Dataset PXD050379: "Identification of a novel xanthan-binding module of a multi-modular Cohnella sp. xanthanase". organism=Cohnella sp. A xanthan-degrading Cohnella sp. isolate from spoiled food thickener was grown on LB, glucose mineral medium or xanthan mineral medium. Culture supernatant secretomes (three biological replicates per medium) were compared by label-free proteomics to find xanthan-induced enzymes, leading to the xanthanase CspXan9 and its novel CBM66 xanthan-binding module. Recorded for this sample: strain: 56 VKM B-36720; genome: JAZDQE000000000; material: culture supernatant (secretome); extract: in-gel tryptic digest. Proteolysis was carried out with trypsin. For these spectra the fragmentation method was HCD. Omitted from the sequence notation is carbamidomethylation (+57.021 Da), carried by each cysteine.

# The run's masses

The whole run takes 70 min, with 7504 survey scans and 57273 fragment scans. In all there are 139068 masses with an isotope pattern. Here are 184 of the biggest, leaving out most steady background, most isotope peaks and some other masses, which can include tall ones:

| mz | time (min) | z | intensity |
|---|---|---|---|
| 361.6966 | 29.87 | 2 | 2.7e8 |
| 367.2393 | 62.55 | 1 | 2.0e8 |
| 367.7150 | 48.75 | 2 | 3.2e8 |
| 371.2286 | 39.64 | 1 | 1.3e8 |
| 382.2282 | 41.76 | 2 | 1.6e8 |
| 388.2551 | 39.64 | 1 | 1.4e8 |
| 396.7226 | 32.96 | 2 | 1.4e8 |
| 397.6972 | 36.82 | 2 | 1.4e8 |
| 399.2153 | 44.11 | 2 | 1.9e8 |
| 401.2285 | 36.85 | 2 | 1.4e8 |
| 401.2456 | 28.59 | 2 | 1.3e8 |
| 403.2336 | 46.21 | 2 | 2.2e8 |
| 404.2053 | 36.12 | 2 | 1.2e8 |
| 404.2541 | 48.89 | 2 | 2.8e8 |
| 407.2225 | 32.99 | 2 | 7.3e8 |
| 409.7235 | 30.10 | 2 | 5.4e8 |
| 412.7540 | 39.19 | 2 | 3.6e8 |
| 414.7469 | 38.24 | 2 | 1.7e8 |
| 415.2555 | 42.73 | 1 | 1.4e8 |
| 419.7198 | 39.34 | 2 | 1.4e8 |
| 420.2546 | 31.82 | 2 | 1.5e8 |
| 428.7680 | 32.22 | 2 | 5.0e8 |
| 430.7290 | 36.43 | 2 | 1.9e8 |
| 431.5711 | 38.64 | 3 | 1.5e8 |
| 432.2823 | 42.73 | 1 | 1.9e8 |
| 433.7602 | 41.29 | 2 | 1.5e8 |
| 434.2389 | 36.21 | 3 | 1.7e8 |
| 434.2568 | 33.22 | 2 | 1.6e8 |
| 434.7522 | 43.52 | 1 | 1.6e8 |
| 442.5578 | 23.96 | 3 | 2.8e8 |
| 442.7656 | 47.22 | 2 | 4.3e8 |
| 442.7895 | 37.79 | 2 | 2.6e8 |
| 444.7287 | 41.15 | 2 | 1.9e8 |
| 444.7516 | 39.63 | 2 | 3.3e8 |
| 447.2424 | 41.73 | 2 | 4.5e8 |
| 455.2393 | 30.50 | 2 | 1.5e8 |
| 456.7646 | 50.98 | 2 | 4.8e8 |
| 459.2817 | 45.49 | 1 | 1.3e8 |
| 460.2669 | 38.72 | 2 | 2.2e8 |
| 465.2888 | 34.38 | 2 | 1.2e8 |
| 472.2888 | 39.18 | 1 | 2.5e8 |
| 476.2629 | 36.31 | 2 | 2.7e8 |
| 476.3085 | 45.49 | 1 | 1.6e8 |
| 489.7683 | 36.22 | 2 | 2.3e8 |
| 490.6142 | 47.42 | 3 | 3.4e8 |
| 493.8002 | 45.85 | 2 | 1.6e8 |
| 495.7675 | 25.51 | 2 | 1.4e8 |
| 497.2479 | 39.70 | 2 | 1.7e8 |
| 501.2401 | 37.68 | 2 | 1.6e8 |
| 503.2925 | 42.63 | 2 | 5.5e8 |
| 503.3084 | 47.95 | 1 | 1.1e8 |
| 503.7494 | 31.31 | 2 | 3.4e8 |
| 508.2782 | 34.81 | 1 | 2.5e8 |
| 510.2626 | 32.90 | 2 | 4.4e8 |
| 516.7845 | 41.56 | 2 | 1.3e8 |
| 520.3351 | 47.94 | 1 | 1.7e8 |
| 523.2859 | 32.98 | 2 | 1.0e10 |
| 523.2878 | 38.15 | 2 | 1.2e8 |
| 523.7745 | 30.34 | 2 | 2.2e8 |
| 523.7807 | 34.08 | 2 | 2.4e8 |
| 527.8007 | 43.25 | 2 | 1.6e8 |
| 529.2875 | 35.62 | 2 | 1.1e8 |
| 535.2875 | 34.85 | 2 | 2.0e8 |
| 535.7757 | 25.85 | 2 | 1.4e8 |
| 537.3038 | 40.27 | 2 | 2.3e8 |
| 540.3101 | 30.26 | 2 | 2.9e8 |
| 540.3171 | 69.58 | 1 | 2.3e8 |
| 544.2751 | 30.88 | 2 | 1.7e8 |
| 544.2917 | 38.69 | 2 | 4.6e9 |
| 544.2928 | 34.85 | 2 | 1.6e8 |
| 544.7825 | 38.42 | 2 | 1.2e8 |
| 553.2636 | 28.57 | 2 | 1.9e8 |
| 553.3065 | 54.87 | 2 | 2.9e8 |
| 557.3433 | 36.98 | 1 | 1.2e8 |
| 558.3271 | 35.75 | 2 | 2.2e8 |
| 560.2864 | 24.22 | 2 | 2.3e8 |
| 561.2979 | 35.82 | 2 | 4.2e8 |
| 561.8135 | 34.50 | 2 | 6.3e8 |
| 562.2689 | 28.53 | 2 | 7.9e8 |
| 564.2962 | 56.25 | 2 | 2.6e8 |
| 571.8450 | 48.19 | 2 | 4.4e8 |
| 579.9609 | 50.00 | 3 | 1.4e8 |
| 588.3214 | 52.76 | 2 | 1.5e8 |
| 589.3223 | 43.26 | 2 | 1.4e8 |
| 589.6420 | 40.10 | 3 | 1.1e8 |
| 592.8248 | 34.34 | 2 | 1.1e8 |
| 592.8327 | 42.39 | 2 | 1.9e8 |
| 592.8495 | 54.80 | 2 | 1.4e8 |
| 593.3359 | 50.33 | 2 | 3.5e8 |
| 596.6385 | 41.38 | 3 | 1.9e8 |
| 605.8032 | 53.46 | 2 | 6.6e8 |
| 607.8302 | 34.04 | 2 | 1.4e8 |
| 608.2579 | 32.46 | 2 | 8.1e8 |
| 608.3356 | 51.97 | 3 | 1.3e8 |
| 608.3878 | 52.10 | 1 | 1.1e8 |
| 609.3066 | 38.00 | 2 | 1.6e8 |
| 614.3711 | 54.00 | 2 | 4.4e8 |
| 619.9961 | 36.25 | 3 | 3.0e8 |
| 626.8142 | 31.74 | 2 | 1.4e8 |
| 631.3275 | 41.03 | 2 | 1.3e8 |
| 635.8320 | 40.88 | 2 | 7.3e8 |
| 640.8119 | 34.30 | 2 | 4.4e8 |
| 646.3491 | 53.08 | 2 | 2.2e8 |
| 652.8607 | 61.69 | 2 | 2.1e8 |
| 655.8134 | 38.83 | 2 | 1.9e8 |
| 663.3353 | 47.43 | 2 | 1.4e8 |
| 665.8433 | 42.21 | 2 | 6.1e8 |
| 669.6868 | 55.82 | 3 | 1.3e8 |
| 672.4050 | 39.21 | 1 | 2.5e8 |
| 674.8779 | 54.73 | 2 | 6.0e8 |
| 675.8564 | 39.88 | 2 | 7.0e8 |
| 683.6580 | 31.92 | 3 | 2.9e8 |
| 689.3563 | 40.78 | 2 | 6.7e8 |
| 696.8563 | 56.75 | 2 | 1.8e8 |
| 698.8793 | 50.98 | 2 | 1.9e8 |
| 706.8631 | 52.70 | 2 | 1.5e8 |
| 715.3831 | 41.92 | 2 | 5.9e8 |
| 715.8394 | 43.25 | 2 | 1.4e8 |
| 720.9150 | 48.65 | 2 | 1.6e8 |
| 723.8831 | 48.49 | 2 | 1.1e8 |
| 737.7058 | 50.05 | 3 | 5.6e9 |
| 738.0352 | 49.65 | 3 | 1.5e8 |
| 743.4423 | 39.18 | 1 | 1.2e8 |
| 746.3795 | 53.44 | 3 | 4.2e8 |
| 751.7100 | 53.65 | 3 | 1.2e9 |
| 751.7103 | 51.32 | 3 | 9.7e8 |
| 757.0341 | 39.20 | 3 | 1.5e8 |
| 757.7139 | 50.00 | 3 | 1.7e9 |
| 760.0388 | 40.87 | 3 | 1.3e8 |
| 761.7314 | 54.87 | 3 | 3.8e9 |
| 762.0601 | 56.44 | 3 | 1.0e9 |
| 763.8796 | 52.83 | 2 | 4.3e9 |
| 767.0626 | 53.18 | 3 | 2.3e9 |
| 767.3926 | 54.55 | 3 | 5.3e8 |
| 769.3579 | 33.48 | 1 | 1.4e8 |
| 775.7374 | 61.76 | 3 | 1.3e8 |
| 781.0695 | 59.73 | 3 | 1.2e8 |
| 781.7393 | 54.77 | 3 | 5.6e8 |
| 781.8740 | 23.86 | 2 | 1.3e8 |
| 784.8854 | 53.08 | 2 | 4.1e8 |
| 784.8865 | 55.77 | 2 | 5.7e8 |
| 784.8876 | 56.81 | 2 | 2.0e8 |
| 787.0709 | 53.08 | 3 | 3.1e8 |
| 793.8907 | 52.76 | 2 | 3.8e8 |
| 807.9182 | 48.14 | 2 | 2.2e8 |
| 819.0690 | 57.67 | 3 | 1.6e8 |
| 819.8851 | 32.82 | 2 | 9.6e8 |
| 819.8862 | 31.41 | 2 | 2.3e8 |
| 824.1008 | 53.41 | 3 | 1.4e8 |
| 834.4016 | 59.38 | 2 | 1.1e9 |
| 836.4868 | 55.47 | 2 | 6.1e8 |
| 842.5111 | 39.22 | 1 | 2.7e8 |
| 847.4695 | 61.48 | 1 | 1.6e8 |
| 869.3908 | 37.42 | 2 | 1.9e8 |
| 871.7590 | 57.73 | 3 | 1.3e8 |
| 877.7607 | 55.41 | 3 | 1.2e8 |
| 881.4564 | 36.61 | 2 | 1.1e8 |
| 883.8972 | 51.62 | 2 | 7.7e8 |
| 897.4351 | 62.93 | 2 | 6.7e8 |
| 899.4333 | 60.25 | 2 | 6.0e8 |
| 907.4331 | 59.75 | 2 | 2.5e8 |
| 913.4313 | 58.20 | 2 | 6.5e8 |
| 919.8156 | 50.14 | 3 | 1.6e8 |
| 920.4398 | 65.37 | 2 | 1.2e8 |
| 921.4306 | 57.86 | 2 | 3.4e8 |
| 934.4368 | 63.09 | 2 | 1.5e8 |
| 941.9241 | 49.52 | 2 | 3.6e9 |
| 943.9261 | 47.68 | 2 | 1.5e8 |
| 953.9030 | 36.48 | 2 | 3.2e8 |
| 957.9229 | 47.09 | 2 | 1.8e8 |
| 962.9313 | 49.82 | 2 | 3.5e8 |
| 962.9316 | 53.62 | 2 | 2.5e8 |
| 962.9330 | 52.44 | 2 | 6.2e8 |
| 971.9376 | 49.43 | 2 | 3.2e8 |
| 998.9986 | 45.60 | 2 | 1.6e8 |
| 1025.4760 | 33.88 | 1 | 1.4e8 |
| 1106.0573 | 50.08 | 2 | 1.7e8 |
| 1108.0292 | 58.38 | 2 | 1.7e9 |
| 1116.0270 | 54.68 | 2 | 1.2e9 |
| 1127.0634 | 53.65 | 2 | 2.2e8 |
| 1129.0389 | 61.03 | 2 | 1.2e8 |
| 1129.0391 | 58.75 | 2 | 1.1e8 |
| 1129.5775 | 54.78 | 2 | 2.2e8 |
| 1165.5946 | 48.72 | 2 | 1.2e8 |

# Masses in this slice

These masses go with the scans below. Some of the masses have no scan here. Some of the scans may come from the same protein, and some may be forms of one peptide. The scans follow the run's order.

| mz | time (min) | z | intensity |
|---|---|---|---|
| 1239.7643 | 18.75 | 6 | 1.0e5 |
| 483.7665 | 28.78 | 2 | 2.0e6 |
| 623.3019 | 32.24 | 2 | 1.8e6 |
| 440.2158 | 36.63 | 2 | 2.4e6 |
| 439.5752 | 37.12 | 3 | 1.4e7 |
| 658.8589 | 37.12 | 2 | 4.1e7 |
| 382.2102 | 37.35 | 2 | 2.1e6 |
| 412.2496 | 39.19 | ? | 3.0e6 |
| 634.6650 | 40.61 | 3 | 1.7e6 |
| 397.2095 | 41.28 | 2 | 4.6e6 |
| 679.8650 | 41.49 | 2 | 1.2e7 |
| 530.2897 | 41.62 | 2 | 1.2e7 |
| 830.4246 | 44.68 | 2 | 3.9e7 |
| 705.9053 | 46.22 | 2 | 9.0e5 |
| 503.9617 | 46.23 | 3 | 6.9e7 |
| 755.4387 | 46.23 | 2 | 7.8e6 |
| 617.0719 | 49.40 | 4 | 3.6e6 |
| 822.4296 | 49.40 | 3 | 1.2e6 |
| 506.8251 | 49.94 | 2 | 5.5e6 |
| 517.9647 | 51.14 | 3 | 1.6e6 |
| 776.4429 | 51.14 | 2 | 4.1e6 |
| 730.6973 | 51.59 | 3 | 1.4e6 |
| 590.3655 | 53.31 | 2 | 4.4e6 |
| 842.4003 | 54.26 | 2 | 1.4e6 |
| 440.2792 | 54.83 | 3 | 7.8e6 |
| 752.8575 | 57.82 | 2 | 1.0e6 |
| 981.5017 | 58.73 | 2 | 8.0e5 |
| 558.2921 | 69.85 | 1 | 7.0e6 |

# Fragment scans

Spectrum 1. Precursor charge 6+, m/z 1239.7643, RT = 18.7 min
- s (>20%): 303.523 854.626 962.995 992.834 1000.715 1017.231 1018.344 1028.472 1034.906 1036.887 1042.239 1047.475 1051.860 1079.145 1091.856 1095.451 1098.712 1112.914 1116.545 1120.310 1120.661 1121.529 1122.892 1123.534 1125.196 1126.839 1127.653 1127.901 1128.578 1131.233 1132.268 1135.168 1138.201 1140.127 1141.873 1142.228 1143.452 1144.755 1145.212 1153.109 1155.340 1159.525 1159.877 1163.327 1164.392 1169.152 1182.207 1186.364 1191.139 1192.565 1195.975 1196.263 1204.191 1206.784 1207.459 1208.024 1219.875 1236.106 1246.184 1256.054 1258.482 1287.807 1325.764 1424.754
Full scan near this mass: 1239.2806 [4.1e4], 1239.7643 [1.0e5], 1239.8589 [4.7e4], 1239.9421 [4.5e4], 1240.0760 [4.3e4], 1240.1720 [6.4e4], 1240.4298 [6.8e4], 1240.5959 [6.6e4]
Peptide candidates: unassigned

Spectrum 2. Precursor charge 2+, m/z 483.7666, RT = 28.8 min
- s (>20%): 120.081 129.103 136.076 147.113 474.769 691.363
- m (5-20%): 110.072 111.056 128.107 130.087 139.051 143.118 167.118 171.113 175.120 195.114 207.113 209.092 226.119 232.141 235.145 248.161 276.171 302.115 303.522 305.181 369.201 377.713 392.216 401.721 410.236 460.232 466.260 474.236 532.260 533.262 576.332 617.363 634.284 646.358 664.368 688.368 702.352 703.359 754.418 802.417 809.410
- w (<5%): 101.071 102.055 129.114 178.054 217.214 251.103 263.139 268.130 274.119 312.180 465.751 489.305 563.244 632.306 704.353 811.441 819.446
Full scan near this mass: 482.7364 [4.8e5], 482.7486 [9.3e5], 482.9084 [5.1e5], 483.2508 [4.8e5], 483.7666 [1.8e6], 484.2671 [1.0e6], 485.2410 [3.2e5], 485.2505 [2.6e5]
Peptide candidates:
* FKDALSGTK (0.99)
From: Sugar ABC transporter substrate-binding protein (chvE, A0ABT6TLF7, Cohnella hashimotonis)
Peak annotations:
mz,ion
120.08,imm F
129.10,y1-H2O
130.09,y1-NH3
147.11,y1
248.16,y2
276.17,b2
305.18,y3
392.22,y4
401.72,y8-NH3 2+
410.24,y8 2+
474.77,p-H2O 2+
576.33,y6
691.36,y7
702.35,b7-NH3
802.42,b8-H2O
819.45,y8

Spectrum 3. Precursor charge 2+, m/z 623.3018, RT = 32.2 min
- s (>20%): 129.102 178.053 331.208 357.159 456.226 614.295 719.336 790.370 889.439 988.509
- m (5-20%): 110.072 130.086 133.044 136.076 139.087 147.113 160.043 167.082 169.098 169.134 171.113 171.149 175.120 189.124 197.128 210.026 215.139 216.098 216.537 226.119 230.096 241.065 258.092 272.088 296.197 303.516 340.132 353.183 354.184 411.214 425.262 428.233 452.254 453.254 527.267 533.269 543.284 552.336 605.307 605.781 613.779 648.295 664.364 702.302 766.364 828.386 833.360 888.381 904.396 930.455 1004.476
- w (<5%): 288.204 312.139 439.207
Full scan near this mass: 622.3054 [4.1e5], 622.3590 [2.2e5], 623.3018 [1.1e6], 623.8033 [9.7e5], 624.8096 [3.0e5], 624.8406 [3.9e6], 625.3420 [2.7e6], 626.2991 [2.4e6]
Peptide candidates:
* CPVVAADSDGVR (0.99)
From: Glycosyltransferase family 4 protein (KB449_06300, A0ABT6TCL8, Cohnella hashimotonis)
Peak annotations:
mz,ion
133.04,a1
169.13,internal PV-CO
171.11,internal VA
175.12,y1
197.13,internal PV
230.10,a2
258.09,b2
296.20,internal PVV
331.21,y3
357.16,b3
428.23,a4
456.23,b4
527.27,b5
533.27,y5
543.28,y11 2+
614.30,p-H2O 2+
648.30,y6
702.30,y7-NH3
719.34,y7
790.37,y8
889.44,y9
988.51,y10

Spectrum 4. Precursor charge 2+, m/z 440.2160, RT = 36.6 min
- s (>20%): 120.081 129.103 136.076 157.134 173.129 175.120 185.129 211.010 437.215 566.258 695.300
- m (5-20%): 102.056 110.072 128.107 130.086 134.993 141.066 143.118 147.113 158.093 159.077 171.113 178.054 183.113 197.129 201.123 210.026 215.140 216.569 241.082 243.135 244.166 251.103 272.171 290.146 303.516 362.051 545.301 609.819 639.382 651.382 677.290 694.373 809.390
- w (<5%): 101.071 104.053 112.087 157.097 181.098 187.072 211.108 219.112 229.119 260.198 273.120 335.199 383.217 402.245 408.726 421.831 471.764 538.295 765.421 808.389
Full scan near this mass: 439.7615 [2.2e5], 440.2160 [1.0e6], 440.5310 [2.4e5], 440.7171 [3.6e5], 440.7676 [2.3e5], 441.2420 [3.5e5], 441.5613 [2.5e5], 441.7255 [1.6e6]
Peptide candidates:
* ALEEFDR (0.99)
From: Phosphopentomutase (deoB, A0A3D9KUY9, Cohnella phaseoli)
Peak annotations:
mz,ion
102.06,imm E
112.09,imm R-NH3
120.08,imm F
157.13,a2
158.09,y1-NH3
175.12,y1
185.13,b2
215.14,internal LE-CO
243.14,internal LE
273.12,y2-NH3
290.15,y2
437.22,y3
566.26,y4
677.29,y5-H2O
695.30,y5
808.39,y6

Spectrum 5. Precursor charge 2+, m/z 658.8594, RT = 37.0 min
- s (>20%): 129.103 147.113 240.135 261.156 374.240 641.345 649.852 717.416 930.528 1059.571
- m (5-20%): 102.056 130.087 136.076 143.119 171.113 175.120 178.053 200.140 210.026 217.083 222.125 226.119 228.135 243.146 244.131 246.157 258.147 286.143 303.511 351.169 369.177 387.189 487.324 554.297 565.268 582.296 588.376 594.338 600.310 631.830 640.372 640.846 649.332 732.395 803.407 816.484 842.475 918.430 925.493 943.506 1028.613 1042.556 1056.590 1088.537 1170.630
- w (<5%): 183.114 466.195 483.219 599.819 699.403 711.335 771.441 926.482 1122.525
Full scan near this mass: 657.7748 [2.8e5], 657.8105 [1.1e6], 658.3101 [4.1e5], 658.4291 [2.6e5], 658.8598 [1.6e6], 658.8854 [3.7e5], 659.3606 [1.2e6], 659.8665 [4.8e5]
Peptide candidates:
* EKENVETLINK (0.99)
From: Sugar ABC transporter substrate-binding protein (chvE, A0ABT6TLF7, Cohnella hashimotonis)
Peak annotations:
mz,ion
102.06,a1
129.10,y1-H2O
130.09,y1-NH3
147.11,y1
200.14,internal IN-CO
228.14,internal IN
240.14,b2-H2O
243.15,y2-H2O
244.13,y2-NH3
258.15,b2
261.16,y2
369.18,b3-H2O
374.24,y3
387.19,b3
483.22,b4-H2O
487.32,y4
582.30,b5-H2O
588.38,y5
594.34,y10 2+
649.85,p-H2O 2+
699.40,y6-H2O
711.34,b6-H2O
717.42,y6
816.48,y7
930.53,y8
1059.57,y9
1170.63,y10-NH3

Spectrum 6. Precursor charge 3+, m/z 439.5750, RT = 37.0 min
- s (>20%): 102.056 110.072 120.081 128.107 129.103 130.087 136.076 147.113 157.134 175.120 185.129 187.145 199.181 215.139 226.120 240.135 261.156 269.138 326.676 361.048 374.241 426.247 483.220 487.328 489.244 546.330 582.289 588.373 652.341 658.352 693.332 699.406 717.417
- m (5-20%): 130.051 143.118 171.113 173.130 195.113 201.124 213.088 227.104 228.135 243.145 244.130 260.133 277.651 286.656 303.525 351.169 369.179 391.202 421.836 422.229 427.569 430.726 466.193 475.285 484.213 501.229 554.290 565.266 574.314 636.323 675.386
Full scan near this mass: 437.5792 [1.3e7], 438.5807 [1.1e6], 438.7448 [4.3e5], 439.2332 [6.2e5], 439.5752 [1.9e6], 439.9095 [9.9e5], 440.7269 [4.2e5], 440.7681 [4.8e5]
Same neutral mass as scan 5, at another charge and at about the same time. Shared peaks include that scan's y1, y2, y3, y4, y5 and y6.
Peptide candidates:
* EKENVETLINK (0.99)
From: Sugar ABC transporter substrate-binding protein (chvE, A0ABT6TLF7, Cohnella hashimotonis)
Peak annotations:
mz,ion
102.06,a1
129.10,y1-H2O
130.09,y1-NH3
147.11,y1
240.14,b2-H2O
243.15,y2-H2O
244.13,y2-NH3
261.16,y2
369.18,b3-H2O
374.24,y3
483.22,b4-H2O
487.33,y4
501.23,b4
582.29,b5-H2O
588.37,y5
699.41,y6-H2O
717.42,y6

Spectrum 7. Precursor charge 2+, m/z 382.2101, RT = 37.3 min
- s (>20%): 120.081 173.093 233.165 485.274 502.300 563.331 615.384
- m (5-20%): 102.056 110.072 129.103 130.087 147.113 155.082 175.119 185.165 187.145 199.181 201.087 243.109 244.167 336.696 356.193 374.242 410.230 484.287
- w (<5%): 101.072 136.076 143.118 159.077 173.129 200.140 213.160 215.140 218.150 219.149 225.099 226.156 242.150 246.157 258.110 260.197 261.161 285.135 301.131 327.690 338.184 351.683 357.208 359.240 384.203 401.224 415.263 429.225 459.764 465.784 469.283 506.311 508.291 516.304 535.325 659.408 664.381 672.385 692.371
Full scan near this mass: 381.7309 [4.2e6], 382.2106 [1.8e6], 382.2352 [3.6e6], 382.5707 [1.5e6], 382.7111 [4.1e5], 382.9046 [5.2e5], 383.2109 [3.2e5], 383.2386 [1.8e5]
Peptide candidates:
* AEGFLAR (0.95)
From: Peptide deformylase (def, A0ABT6TLH8, Cohnella hashimotonis)
Peak annotations:
mz,ion
102.06,imm E
120.08,imm F
173.09,a2
175.12,y1
201.09,b2
246.16,y2
258.11,b3
359.24,y3
506.31,y4
563.33,y5
692.37,y6

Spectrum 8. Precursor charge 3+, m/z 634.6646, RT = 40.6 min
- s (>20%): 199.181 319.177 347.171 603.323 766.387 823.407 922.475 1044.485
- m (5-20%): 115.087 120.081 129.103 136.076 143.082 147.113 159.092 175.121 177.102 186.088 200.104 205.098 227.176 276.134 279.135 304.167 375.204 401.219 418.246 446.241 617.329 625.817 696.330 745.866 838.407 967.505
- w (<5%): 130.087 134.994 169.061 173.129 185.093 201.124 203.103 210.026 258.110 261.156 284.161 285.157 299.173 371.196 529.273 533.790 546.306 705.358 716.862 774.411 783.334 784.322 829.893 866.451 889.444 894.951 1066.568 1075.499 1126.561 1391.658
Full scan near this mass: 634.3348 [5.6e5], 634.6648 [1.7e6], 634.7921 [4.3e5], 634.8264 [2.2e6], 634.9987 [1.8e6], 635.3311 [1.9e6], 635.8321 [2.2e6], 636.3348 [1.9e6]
Peptide candidates:
* IIGQVTTNWDANEAKNK (0.99)
From: Sugar ABC transporter substrate-binding protein (chvE, A0ABT6TLF7, Cohnella hashimotonis)
Peak annotations:
mz,ion
129.10,y1-H2O
130.09,y1-NH3
147.11,y1
159.09,imm W
199.18,a2
227.18,b2
261.16,y2
285.16,internal GQV
299.17,internal IGQ
696.33,y12 2+
745.87,y13 2+
774.41,y7
829.89,y15-NH3 2+
838.41,y15 2+
889.44,y8
894.95,y16 2+
1391.66,y12

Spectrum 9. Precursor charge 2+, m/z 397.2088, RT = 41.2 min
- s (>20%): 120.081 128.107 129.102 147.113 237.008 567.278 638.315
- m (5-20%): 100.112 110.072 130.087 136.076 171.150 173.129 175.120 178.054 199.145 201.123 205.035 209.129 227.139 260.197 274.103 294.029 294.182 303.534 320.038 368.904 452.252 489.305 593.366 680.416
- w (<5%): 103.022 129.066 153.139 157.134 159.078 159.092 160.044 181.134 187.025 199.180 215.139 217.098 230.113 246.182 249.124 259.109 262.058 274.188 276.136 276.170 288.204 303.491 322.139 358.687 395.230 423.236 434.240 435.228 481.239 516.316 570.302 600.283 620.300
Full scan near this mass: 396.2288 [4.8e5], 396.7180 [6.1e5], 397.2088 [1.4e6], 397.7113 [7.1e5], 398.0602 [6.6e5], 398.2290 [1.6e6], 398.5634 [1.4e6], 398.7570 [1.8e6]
Peptide candidates:
* [Acetyl]-IADGTFK (0.85)
* other (0.15)
From: Sugar ABC transporter substrate-binding protein (chvE, A0ABT6TLF7, Cohnella hashimotonis)
Peak annotations:
mz,ion
120.08,imm F
128.11,a1
129.10,y1-H2O
130.09,y1-NH3
147.11,y1
159.08,internal GT
199.15,a2
209.13,b2-H2O
227.14,b2
249.12,internal TF
274.10,internal DGT
276.17,y2-H2O
294.18,y2
395.23,y3
434.24,y4-H2O
435.23,y4-NH3
452.25,y4
567.28,y5
620.30,y6-H2O
638.32,y6

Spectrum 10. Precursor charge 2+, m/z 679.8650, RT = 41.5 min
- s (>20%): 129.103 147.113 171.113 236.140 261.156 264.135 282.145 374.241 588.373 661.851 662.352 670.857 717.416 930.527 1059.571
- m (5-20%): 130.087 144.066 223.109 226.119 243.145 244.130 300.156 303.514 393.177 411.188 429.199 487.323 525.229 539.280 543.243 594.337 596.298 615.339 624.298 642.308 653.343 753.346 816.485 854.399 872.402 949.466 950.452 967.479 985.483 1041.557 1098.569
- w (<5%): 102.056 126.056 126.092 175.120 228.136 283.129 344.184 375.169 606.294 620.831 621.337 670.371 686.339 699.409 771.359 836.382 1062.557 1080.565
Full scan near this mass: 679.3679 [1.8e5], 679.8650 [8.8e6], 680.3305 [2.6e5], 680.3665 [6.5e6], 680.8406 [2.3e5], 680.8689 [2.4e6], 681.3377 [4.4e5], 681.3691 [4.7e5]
Relative to scan 5, this peptide measures about 42.01 Da heavier. Recurring here: that scan's y3, y4, y5, y6, y7, y8, y9 and y10 2+. Shifted by that mass: that scan's b2 to 300.16, b3 to 429.20.
Peptide candidates:
* [Acetyl]-EKENVETLINK (0.85)
* other (0.15)
From: Sugar ABC transporter substrate-binding protein (chvE, A0ABT6TLF7, Cohnella hashimotonis)
Peak annotations:
mz,ion
102.06,imm E
129.10,y1-H2O
130.09,y1-NH3
144.07,a1
147.11,y1
228.14,internal IN
243.15,y2-H2O
244.13,y2-NH3
261.16,y2
282.15,b2-H2O
283.13,b2-NH3
300.16,b2
344.18,internal ETL
374.24,y3
411.19,b3-H2O
429.20,b3
487.32,y4
525.23,b4-H2O
543.24,b4
588.37,y5
594.34,y10 2+
624.30,b5-H2O
642.31,b5
670.86,p-H2O 2+
699.41,y6-H2O
717.42,y6
753.35,b6-H2O
771.36,b6
816.49,y7
872.40,b7
930.53,y8
967.48,b8-H2O
985.48,b8
1041.56,y9-H2O
1059.57,y9
1080.57,b9-H2O
1098.57,b9

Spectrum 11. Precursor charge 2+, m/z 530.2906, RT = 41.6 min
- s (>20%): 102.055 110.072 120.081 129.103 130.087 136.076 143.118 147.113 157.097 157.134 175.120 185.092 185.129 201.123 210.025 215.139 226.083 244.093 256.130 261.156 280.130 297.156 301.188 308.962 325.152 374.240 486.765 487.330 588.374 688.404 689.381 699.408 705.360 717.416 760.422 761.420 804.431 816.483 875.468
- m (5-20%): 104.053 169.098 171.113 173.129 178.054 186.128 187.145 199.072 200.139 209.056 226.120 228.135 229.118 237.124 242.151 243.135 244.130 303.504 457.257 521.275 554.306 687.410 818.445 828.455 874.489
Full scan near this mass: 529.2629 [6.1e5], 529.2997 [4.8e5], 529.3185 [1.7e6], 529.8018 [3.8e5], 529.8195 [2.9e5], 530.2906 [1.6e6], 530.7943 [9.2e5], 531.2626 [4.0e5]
Compared with scan 6, this peptide measures about 257.14 Da lighter. Recurring here: scan 6's y1, y2, y3, y4, y5 and y6. Moved by the same mass: that scan's b4 to 244.09 (b2 here).
Peptide candidates:
* ENVETLINK (0.99)
From: Sugar ABC transporter substrate-binding protein (chvE, A0ABT6TLF7, Cohnella hashimotonis)
Peak annotations:
mz,ion
102.06,a1
129.10,y1-H2O
130.09,y1-NH3
147.11,y1
226.08,b2-H2O
244.09,b2
244.13,y2-NH3
261.16,y2
325.15,b3-H2O
374.24,y3
457.26,y8-NH3 2+
487.33,y4
588.37,y5
699.41,y6-H2O
717.42,y6
816.48,y7

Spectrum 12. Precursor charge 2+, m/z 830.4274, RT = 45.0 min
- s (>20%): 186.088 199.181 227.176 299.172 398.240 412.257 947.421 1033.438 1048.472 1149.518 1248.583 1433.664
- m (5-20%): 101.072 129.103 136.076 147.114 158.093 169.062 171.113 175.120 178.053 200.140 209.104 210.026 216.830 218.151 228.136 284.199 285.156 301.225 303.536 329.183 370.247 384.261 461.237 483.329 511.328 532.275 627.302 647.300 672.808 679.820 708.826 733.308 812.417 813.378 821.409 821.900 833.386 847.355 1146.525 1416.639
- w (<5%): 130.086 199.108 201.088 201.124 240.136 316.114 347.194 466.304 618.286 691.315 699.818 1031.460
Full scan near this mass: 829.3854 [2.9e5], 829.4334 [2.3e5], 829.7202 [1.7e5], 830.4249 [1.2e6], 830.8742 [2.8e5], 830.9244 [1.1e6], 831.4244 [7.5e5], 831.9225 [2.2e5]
Relative to scan 8, this peptide measures about 242.13 Da lighter. The peaks in common include that scan's b2 and y1. Moved by the same mass: scan 8's y7 to 532.28 (y5 here), y8 to 647.30 (y6 here), y12 to 1149.52 (y10 here).
Peptide candidates:
* IIGQVTTNWDANEAK (0.99)
From: Sugar ABC transporter substrate-binding protein (chvE, A0ABT6TLF7, Cohnella hashimotonis)
Peak annotations:
mz,ion
101.07,imm Q
129.10,y1-H2O
130.09,y1-NH3
147.11,y1
158.09,internal GQ-CO
171.11,internal IG
186.09,internal GQ
199.18,a2
200.14,y2-H2O
201.09,internal EA
201.12,y2-NH3
218.15,y2
227.18,b2
228.14,internal QV
284.20,b3
285.16,internal GQV
299.17,internal IGQ
329.18,y3-H2O
347.19,y3
384.26,a4
398.24,internal IGQV
412.26,b4
461.24,y4
483.33,a5
511.33,b5
532.28,y5
647.30,y6
679.82,y12-H2O 2+
708.83,y13-NH3 2+
821.41,p-H2O 2+
821.90,p-NH3 2+
833.39,y7
947.42,y8
1031.46,y9-NH3
1048.47,y9
1149.52,y10
1248.58,y11
1416.64,y13-NH3
1433.66,y13

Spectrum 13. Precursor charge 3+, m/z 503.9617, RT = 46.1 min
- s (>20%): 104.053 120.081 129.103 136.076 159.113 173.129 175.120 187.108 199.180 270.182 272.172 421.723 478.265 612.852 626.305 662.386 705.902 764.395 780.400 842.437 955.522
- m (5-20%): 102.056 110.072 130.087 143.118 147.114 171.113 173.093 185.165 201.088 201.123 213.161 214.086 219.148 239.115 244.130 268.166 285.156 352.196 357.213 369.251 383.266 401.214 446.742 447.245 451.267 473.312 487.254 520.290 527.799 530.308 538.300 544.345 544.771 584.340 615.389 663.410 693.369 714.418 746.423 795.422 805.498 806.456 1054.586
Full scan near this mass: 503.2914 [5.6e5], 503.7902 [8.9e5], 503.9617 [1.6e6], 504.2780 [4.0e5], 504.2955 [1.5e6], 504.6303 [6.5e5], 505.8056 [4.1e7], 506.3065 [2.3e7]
Peptide candidates:
* VSVGIVLPTKDEPR (0.99)
From: Sugar ABC transporter substrate-binding protein (chvE, A0ABT6TLF7, Cohnella hashimotonis)
Peak annotations:
mz,ion
102.06,imm E
143.12,internal GI-CO
159.11,a2
171.11,internal GI
175.12,y1
185.17,internal IV-CO
187.11,b2
213.16,internal IV
244.13,internal KD
268.17,b3-H2O
270.18,internal VGI
272.17,y2
357.21,internal SVGI
369.25,internal VGIV
383.27,internal GIVL
401.21,y3
421.72,y7 2+
478.27,y8 2+
527.80,y9 2+
584.34,y10 2+
612.85,y11 2+
662.39,y12 2+
705.90,y13 2+
842.44,y7
955.52,y8
1054.59,y9
Probable co-eluting peptide: THLVSPEMAAAAAIK (3+, m/z 503.94): y1 147.11, b2 239.12, b3 352.20, b4 451.27, y5 473.31, b5 538.30, y6 544.35, y8 746.42, b7 764.40

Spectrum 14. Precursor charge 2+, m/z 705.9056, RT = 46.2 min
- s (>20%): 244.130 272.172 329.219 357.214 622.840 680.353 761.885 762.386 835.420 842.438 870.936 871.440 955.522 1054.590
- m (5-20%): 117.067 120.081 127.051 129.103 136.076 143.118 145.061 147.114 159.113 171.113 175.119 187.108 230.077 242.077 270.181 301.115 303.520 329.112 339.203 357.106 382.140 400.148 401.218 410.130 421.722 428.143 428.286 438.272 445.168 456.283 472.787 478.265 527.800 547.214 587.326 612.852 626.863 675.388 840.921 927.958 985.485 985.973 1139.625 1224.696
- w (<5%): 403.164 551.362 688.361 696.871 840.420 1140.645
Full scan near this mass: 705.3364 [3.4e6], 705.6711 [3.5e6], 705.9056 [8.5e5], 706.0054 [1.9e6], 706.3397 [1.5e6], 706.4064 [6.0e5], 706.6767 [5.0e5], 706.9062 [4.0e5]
Against scan 13, this peptide measures about 99.07 Da lighter. The two peak together, so the shorter may have broken off the longer in the ion source. Shared peaks include scan 13's y3, y7, y7 2+, y8, y8 2+, y9, y9 2+ and y11 2+.
Peptide candidates:
* SVGIVLPTKDEPR (0.99)
From: Sugar ABC transporter substrate-binding protein (chvE, A0ABT6TLF7, Cohnella hashimotonis)
Peak annotations:
mz,ion
159.11,a2
175.12,y1
187.11,b2
244.13,b3
270.18,internal VGI
272.17,y2
329.22,a4
339.20,b4-H2O
357.21,b4
401.22,y3
421.72,y7 2+
428.29,a5
438.27,b5-H2O
456.28,b5
478.27,y8 2+
527.80,y9 2+
612.85,y11 2+
842.44,y7
955.52,y8
1054.59,y9
1139.63,b11
1224.70,y11

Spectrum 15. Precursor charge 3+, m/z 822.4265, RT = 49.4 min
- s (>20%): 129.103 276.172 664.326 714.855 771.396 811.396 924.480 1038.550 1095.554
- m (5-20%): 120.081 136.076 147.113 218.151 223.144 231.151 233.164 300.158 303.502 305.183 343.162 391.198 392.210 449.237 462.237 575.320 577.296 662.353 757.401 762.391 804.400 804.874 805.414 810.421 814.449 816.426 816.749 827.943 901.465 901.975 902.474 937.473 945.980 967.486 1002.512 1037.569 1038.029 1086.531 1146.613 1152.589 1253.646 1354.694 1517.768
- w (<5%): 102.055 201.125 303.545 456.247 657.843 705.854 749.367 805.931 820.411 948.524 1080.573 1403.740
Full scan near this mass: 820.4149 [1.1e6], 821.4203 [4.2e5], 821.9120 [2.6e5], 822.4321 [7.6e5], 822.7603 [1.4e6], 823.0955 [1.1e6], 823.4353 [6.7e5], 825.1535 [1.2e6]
Peptide candidates:
* FKDALSGTKYTTDILFSQGSSAK (0.99)
From: Sugar ABC transporter substrate-binding protein (chvE, A0ABT6TLF7, Cohnella hashimotonis)
Peak annotations:
mz,ion
120.08,imm F
129.10,y1-H2O
136.08,imm Y
147.11,y1
201.13,y2-NH3
218.15,y2
276.17,b2
300.16,internal DAL
305.18,y3
391.20,b3
392.21,y4
449.24,y5
462.24,b4
575.32,b5
577.30,y6
662.35,b6
664.33,y7
705.85,b13-H2O 2+
714.86,b13 2+
762.39,b14-H2O 2+
771.40,b14 2+
811.40,y8
816.43,p-H2O 3+
816.75,p-NH3 3+
820.41,b8
827.94,b15 2+
901.47,b16 2+
902.47,y17 2+
924.48,y9
937.47,y18-NH3 2+
945.98,y18 2+
948.52,b9
1002.51,y19 2+
1037.57,y10
1038.03,y20 2+
1086.53,y21-H2O 2+
1095.55,y21 2+
1152.59,y11
1253.65,y12
1354.69,y13
1517.77,y14

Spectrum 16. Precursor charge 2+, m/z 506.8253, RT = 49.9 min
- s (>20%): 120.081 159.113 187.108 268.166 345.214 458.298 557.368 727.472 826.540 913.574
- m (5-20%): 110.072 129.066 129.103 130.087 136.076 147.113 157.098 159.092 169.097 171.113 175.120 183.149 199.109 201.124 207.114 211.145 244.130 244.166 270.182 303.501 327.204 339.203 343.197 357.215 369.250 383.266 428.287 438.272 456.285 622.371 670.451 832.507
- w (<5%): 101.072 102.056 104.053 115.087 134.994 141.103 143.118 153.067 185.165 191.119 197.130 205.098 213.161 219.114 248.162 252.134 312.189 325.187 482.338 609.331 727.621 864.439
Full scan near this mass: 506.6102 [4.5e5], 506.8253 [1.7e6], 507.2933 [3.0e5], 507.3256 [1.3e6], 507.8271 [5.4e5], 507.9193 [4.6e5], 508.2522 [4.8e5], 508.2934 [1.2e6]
Relative to scan 13, this peptide measures about 497.23 Da lighter. Shared peaks include that scan's b2. Shifted by that mass: scan 13's y7 to 345.21 (y3 here), y8 to 458.30 (y4 here), y9 to 557.37 (y5 here).
Peptide candidates:
* VSVGIVLPTK (0.99)
From: Sugar ABC transporter substrate-binding protein (chvE, A0ABT6TLF7, Cohnella hashimotonis)
Peak annotations:
mz,ion
129.10,y1-H2O
130.09,y1-NH3
143.12,internal GI-CO
147.11,y1
157.10,internal VG
159.11,a2
169.10,b2-H2O
171.11,internal GI
183.15,internal LP-CO
185.17,internal IV-CO
187.11,b2
199.11,internal PT
211.15,internal LP
213.16,internal IV
244.13,internal SVG
248.16,y2
268.17,b3-H2O
270.18,y5-H2O 2+
325.19,b4-H2O
327.20,y3-H2O
343.20,b4
345.21,y3
357.22,internal SVGI
369.25,internal VGIV
383.27,internal GIVL
428.29,a5
438.27,b5-H2O
456.29,b5
458.30,y4
557.37,y5
670.45,y6
727.47,y7
826.54,y8
913.57,y9

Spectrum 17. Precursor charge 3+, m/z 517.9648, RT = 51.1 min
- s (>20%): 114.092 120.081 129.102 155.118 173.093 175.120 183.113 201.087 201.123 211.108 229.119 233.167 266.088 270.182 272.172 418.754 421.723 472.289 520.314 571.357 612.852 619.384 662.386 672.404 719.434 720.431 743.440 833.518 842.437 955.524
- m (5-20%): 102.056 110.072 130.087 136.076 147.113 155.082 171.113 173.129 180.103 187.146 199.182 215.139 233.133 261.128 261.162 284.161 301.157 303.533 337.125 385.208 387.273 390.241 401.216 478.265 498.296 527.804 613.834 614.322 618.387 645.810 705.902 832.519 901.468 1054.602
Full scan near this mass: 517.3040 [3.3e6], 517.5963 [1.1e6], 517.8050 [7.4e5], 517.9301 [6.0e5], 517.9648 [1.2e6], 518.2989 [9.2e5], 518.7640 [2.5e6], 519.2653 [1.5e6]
Against scan 13, the neutral mass is about 42.01 Da heavier. The peaks in common include that scan's y7, y7 2+, y8, y8 2+, y9 2+, y11 2+, y12 2+ and y13 2+. Shifted by that mass: scan 13's b2 to 229.12.
Peptide candidates:
* [Acetyl]-VSVGIVLPTKDEPR (0.85)
* other (0.15)
From: Sugar ABC transporter substrate-binding protein (chvE, A0ABT6TLF7, Cohnella hashimotonis)
Peak annotations:
mz,ion
102.06,imm E
114.09,a1
175.12,y1
201.12,a2
211.11,b2-H2O
229.12,b2
270.18,internal VGI
272.17,y2
385.21,b4
401.22,y3
421.72,y7 2+
478.27,y8 2+
498.30,b5
527.80,y9 2+
612.85,y11 2+
662.39,y12 2+
705.90,y13 2+
842.44,y7
955.52,y8

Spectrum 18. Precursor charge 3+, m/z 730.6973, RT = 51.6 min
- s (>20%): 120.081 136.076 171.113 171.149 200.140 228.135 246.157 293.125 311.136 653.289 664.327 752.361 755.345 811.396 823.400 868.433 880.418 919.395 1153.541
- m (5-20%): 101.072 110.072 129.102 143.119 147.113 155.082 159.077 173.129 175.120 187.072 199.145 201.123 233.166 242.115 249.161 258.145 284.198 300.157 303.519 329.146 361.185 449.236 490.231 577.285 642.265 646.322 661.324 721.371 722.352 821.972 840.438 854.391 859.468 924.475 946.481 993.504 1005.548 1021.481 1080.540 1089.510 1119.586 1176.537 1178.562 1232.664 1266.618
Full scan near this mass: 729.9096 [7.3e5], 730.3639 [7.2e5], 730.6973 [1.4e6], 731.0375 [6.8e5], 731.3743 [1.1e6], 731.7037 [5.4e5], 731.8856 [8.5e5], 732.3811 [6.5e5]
Against scan 15, the neutral mass is about 275.19 Da lighter. Recurring here: scan 15's y1, y5, y7, y8 and y9.
Peptide candidates:
* DALSGTKYTTDILFSQGSSAK (0.90)
From: Sugar ABC transporter substrate-binding protein (chvE, A0ABT6TLF7, Cohnella hashimotonis)
Peak annotations:
mz,ion
101.07,imm Q
120.08,imm F
129.10,y1-H2O
136.08,imm Y
147.11,y1
159.08,a2
187.07,b2
200.14,y2-H2O
201.12,y2-NH3
258.15,internal LSG
300.16,b3
449.24,y5
646.32,y7-H2O
664.33,y7
811.40,y8
924.48,y9
993.50,y19-H2O 2+
1021.48,b10-NH3
1153.54,b11
1266.62,b12
Probable co-eluting peptide: NQFHDIIPGSSIGAVYEDAR (3+, m/z 730.36): y1 175.12, y2 246.16, y3 361.19, b5 642.27, y5 653.29, y6 752.36, b6 755.35, y7 823.40, b7 868.43, y8 880.42, y10 1080.54

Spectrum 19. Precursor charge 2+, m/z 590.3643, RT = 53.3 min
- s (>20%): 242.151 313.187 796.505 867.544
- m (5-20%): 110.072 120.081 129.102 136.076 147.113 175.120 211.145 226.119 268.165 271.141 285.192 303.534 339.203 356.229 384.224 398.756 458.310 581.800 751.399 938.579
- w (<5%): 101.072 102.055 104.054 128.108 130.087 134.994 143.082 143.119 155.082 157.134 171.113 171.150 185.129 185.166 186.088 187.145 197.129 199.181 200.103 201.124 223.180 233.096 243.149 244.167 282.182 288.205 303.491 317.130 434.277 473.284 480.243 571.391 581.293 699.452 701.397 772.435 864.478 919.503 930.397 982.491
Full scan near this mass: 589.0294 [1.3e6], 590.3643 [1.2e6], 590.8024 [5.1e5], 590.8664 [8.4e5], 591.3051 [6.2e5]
Peptide candidates:
* AGLAAPQIGILR (0.99)
From: Peptide deformylase (def, A0ABT6TLH8, Cohnella hashimotonis)
Peak annotations:
mz,ion
101.07,a2
143.08,internal AA
143.12,internal GL-CO
157.13,internal LA-CO
171.11,internal GL
175.12,y1
185.13,internal LA
226.12,internal PQ
242.15,b3
285.19,a4
288.21,y2
313.19,b4
339.20,internal PQI
356.23,a5
384.22,b5
398.76,y7 2+
434.28,y8 2+
458.31,y4
571.39,y5
699.45,y6
796.51,y7
867.54,y8
938.58,y9

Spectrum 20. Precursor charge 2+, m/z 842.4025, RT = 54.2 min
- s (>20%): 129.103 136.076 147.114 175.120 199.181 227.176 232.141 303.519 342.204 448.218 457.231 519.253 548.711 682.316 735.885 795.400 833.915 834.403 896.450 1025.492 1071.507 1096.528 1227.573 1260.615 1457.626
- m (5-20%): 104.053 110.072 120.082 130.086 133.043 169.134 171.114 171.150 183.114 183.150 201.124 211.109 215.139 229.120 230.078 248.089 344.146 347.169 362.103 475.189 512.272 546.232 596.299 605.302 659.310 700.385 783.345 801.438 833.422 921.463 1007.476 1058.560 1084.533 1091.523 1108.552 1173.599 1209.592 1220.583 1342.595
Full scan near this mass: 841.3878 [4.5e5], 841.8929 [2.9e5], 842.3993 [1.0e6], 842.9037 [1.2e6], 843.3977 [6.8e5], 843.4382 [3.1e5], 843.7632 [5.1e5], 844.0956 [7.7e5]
Peptide candidates:
* LLDDMAETLYATDGR (0.99)
From: Peptide deformylase (def, A0ABT6TLH8, Cohnella hashimotonis)
Peak annotations:
mz,ion
104.05,imm M
136.08,imm Y
175.12,y1
199.18,a2
201.12,internal LD-CO
215.14,internal TL
227.18,b2
229.12,internal LD
232.14,y2
342.20,b3
344.15,internal LDD
347.17,y3
362.10,internal DDM
448.22,y4
457.23,b4
475.19,internal LDDM
519.25,y5
659.31,b6
682.32,y6
795.40,y7
896.45,y8
1007.48,y9-H2O
1025.49,y9
1096.53,y10
1227.57,y11
1342.60,y12
1457.63,y13

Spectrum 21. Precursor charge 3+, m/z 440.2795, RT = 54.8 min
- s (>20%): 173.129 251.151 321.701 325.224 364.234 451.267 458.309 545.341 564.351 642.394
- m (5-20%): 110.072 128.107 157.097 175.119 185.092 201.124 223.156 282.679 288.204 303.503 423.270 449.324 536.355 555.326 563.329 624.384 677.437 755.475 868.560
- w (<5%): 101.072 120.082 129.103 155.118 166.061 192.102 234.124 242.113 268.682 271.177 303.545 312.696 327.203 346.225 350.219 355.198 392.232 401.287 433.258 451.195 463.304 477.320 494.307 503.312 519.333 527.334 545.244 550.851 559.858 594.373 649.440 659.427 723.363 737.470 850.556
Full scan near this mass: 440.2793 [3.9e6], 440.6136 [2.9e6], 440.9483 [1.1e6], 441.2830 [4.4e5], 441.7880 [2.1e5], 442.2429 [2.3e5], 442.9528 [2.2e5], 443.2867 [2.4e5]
Peptide candidates: no peptide assigned

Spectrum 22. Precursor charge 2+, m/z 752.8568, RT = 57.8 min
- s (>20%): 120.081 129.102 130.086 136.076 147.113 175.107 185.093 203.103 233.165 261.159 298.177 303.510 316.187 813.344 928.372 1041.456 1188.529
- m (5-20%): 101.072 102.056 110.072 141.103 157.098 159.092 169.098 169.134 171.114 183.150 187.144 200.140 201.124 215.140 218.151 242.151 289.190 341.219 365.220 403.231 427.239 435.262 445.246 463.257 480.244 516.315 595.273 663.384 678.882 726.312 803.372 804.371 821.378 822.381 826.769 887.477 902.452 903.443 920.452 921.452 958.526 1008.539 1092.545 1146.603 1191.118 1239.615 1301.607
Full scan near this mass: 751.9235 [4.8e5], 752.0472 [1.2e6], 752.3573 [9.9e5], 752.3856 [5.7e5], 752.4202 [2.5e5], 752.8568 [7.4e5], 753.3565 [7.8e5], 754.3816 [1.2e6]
Peptide candidates:
* TTIFLDSMDDFAK with an M+1 precursor (0.99)
From: RidA family protein (KB449_33505, A0ABT6TST0, Cohnella hashimotonis)
Peak annotations:
mz,ion
120.08,imm F
129.10,y1-H2O
130.09,y1-NH3
147.11,y1
175.11,a2
185.09,b2-H2O
187.14,internal TI-CO
200.14,y2-H2O
201.12,y2-NH3
203.10,b2
215.14,internal TI
218.15,y2
233.17,internal IF-CO
261.16,internal IF
298.18,b3-H2O
316.19,b3
365.22,y3
435.26,a4
445.25,b4-H2O
463.26,b4
480.24,y4
595.27,y5
726.31,y6
813.34,y7
928.37,y8
1041.46,y9
1188.53,y10
1301.61,y11

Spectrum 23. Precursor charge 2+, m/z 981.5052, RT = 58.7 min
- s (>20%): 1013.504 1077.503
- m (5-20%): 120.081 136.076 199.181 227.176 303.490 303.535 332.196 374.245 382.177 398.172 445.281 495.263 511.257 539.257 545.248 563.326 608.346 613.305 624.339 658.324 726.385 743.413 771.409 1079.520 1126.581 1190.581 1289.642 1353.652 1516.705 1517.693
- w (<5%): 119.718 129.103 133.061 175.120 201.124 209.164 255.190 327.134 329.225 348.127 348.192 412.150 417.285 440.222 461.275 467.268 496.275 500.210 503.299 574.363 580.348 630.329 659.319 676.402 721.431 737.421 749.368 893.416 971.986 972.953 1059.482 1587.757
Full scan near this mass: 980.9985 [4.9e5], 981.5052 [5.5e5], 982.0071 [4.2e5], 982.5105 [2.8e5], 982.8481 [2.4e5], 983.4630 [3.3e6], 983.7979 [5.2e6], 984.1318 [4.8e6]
Peptide candidates:
* LLFAYYLPSGGM[Oxidation]ETLNR with an M+1 precursor (0.99)
From: Glycosyltransferase family 4 protein (KB449_06300, A0ABT6TCL8, Cohnella hashimotonis)
Peak annotations:
mz,ion
120.08,imm F
136.08,imm Y
175.12,y1
199.18,a2
209.16,b2-H2O
227.18,b2
327.13,internal YY
332.20,internal LFA
374.25,b3
382.18,internal FAY
398.17,internal AYY
417.29,a4
440.22,internal YYL
445.28,b4
495.26,internal LFAY
503.30,y4
511.26,internal AYYL
539.26,y10 2+
580.35,a5
608.35,b5
743.41,a6
771.41,b6
893.42,y8
971.99,p-H2O 2+
1013.50,y10-CH4SO
1059.48,y10-H2O
1077.50,y10
1190.58,y11
1353.65,y12
1516.71,y13
1587.76,y14

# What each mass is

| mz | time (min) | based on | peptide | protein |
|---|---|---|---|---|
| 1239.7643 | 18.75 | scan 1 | unlabelled | - |
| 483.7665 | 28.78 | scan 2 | FKDALSGTK | chvE |
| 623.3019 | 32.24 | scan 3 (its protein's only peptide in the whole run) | CPVVAADSDGVR | Glycosyltransferase family 4 protein (A0ABT6TCL8) (rests on one peptide) |
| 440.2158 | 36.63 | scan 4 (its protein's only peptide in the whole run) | ALEEFDR | deoB (rests on one peptide) |
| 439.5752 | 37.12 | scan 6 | EKENVETLINK | chvE |
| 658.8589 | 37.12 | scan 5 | EKENVETLINK | chvE |
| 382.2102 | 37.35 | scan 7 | AEGFLAR | def |
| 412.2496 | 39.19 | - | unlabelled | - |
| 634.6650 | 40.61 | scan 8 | IIGQVTTNWDANEAKNK | chvE |
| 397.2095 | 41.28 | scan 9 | [Acetyl]-IADGTFK | chvE |
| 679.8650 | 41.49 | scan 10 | [Acetyl]-EKENVETLINK | chvE |
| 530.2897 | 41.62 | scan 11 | ENVETLINK | chvE |
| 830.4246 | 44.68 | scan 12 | IIGQVTTNWDANEAK | chvE |
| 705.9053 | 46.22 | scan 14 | SVGIVLPTKDEPR | chvE |
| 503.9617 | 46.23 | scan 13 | VSVGIVLPTKDEPR | chvE |
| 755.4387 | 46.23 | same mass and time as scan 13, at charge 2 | VSVGIVLPTKDEPR | chvE |
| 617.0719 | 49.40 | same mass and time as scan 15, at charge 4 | FKDALSGTKYTTDILFSQGSSAK | chvE |
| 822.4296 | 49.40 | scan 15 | FKDALSGTKYTTDILFSQGSSAK | chvE |
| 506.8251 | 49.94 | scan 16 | VSVGIVLPTK | chvE |
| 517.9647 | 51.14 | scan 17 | [Acetyl]-VSVGIVLPTKDEPR | chvE |
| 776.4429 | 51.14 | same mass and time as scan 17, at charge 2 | [Acetyl]-VSVGIVLPTKDEPR | chvE |
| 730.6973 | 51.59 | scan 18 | DALSGTKYTTDILFSQGSSAK | chvE |
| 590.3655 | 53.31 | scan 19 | AGLAAPQIGILR | def |
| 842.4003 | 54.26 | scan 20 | LLDDMAETLYATDGR | def |
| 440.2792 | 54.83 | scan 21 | unlabelled | - |
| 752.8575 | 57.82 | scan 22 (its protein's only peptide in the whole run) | TTIFLDSMDDFAK with an M+1 precursor | RidA family protein (A0ABT6TST0) (rests on one peptide) |
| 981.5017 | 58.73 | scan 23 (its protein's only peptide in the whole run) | LLFAYYLPSGGM[Oxidation]ETLNR with an M+1 precursor | Glycosyltransferase family 4 protein (A0ABT6TCL8) (rests on one peptide) |
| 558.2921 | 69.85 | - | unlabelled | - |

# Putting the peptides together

- Scans 2, 5, 6, 8, 9, 10, 11, 12, 13, 14, 15, 16, 17 and 18: 11 peptides of Sugar ABC transporter substrate-binding protein (chvE, A0ABT6TLF7, Cohnella hashimotonis). These scans cover residues 33-46, 54-87, 186-192 and 216-232 of its 368 residues.
- Scans 3 and 23: 2 peptides of Glycosyltransferase family 4 protein (KB449_06300, A0ABT6TCL8, Cohnella hashimotonis). These scans cover residues 3-19 and 278-289 of its 357 residues.
- Scans 7, 19 and 20: 3 peptides of Peptide deformylase (def, A0ABT6TLH8, Cohnella hashimotonis). These scans cover residues 31-57 and 121-127 of its 175 residues.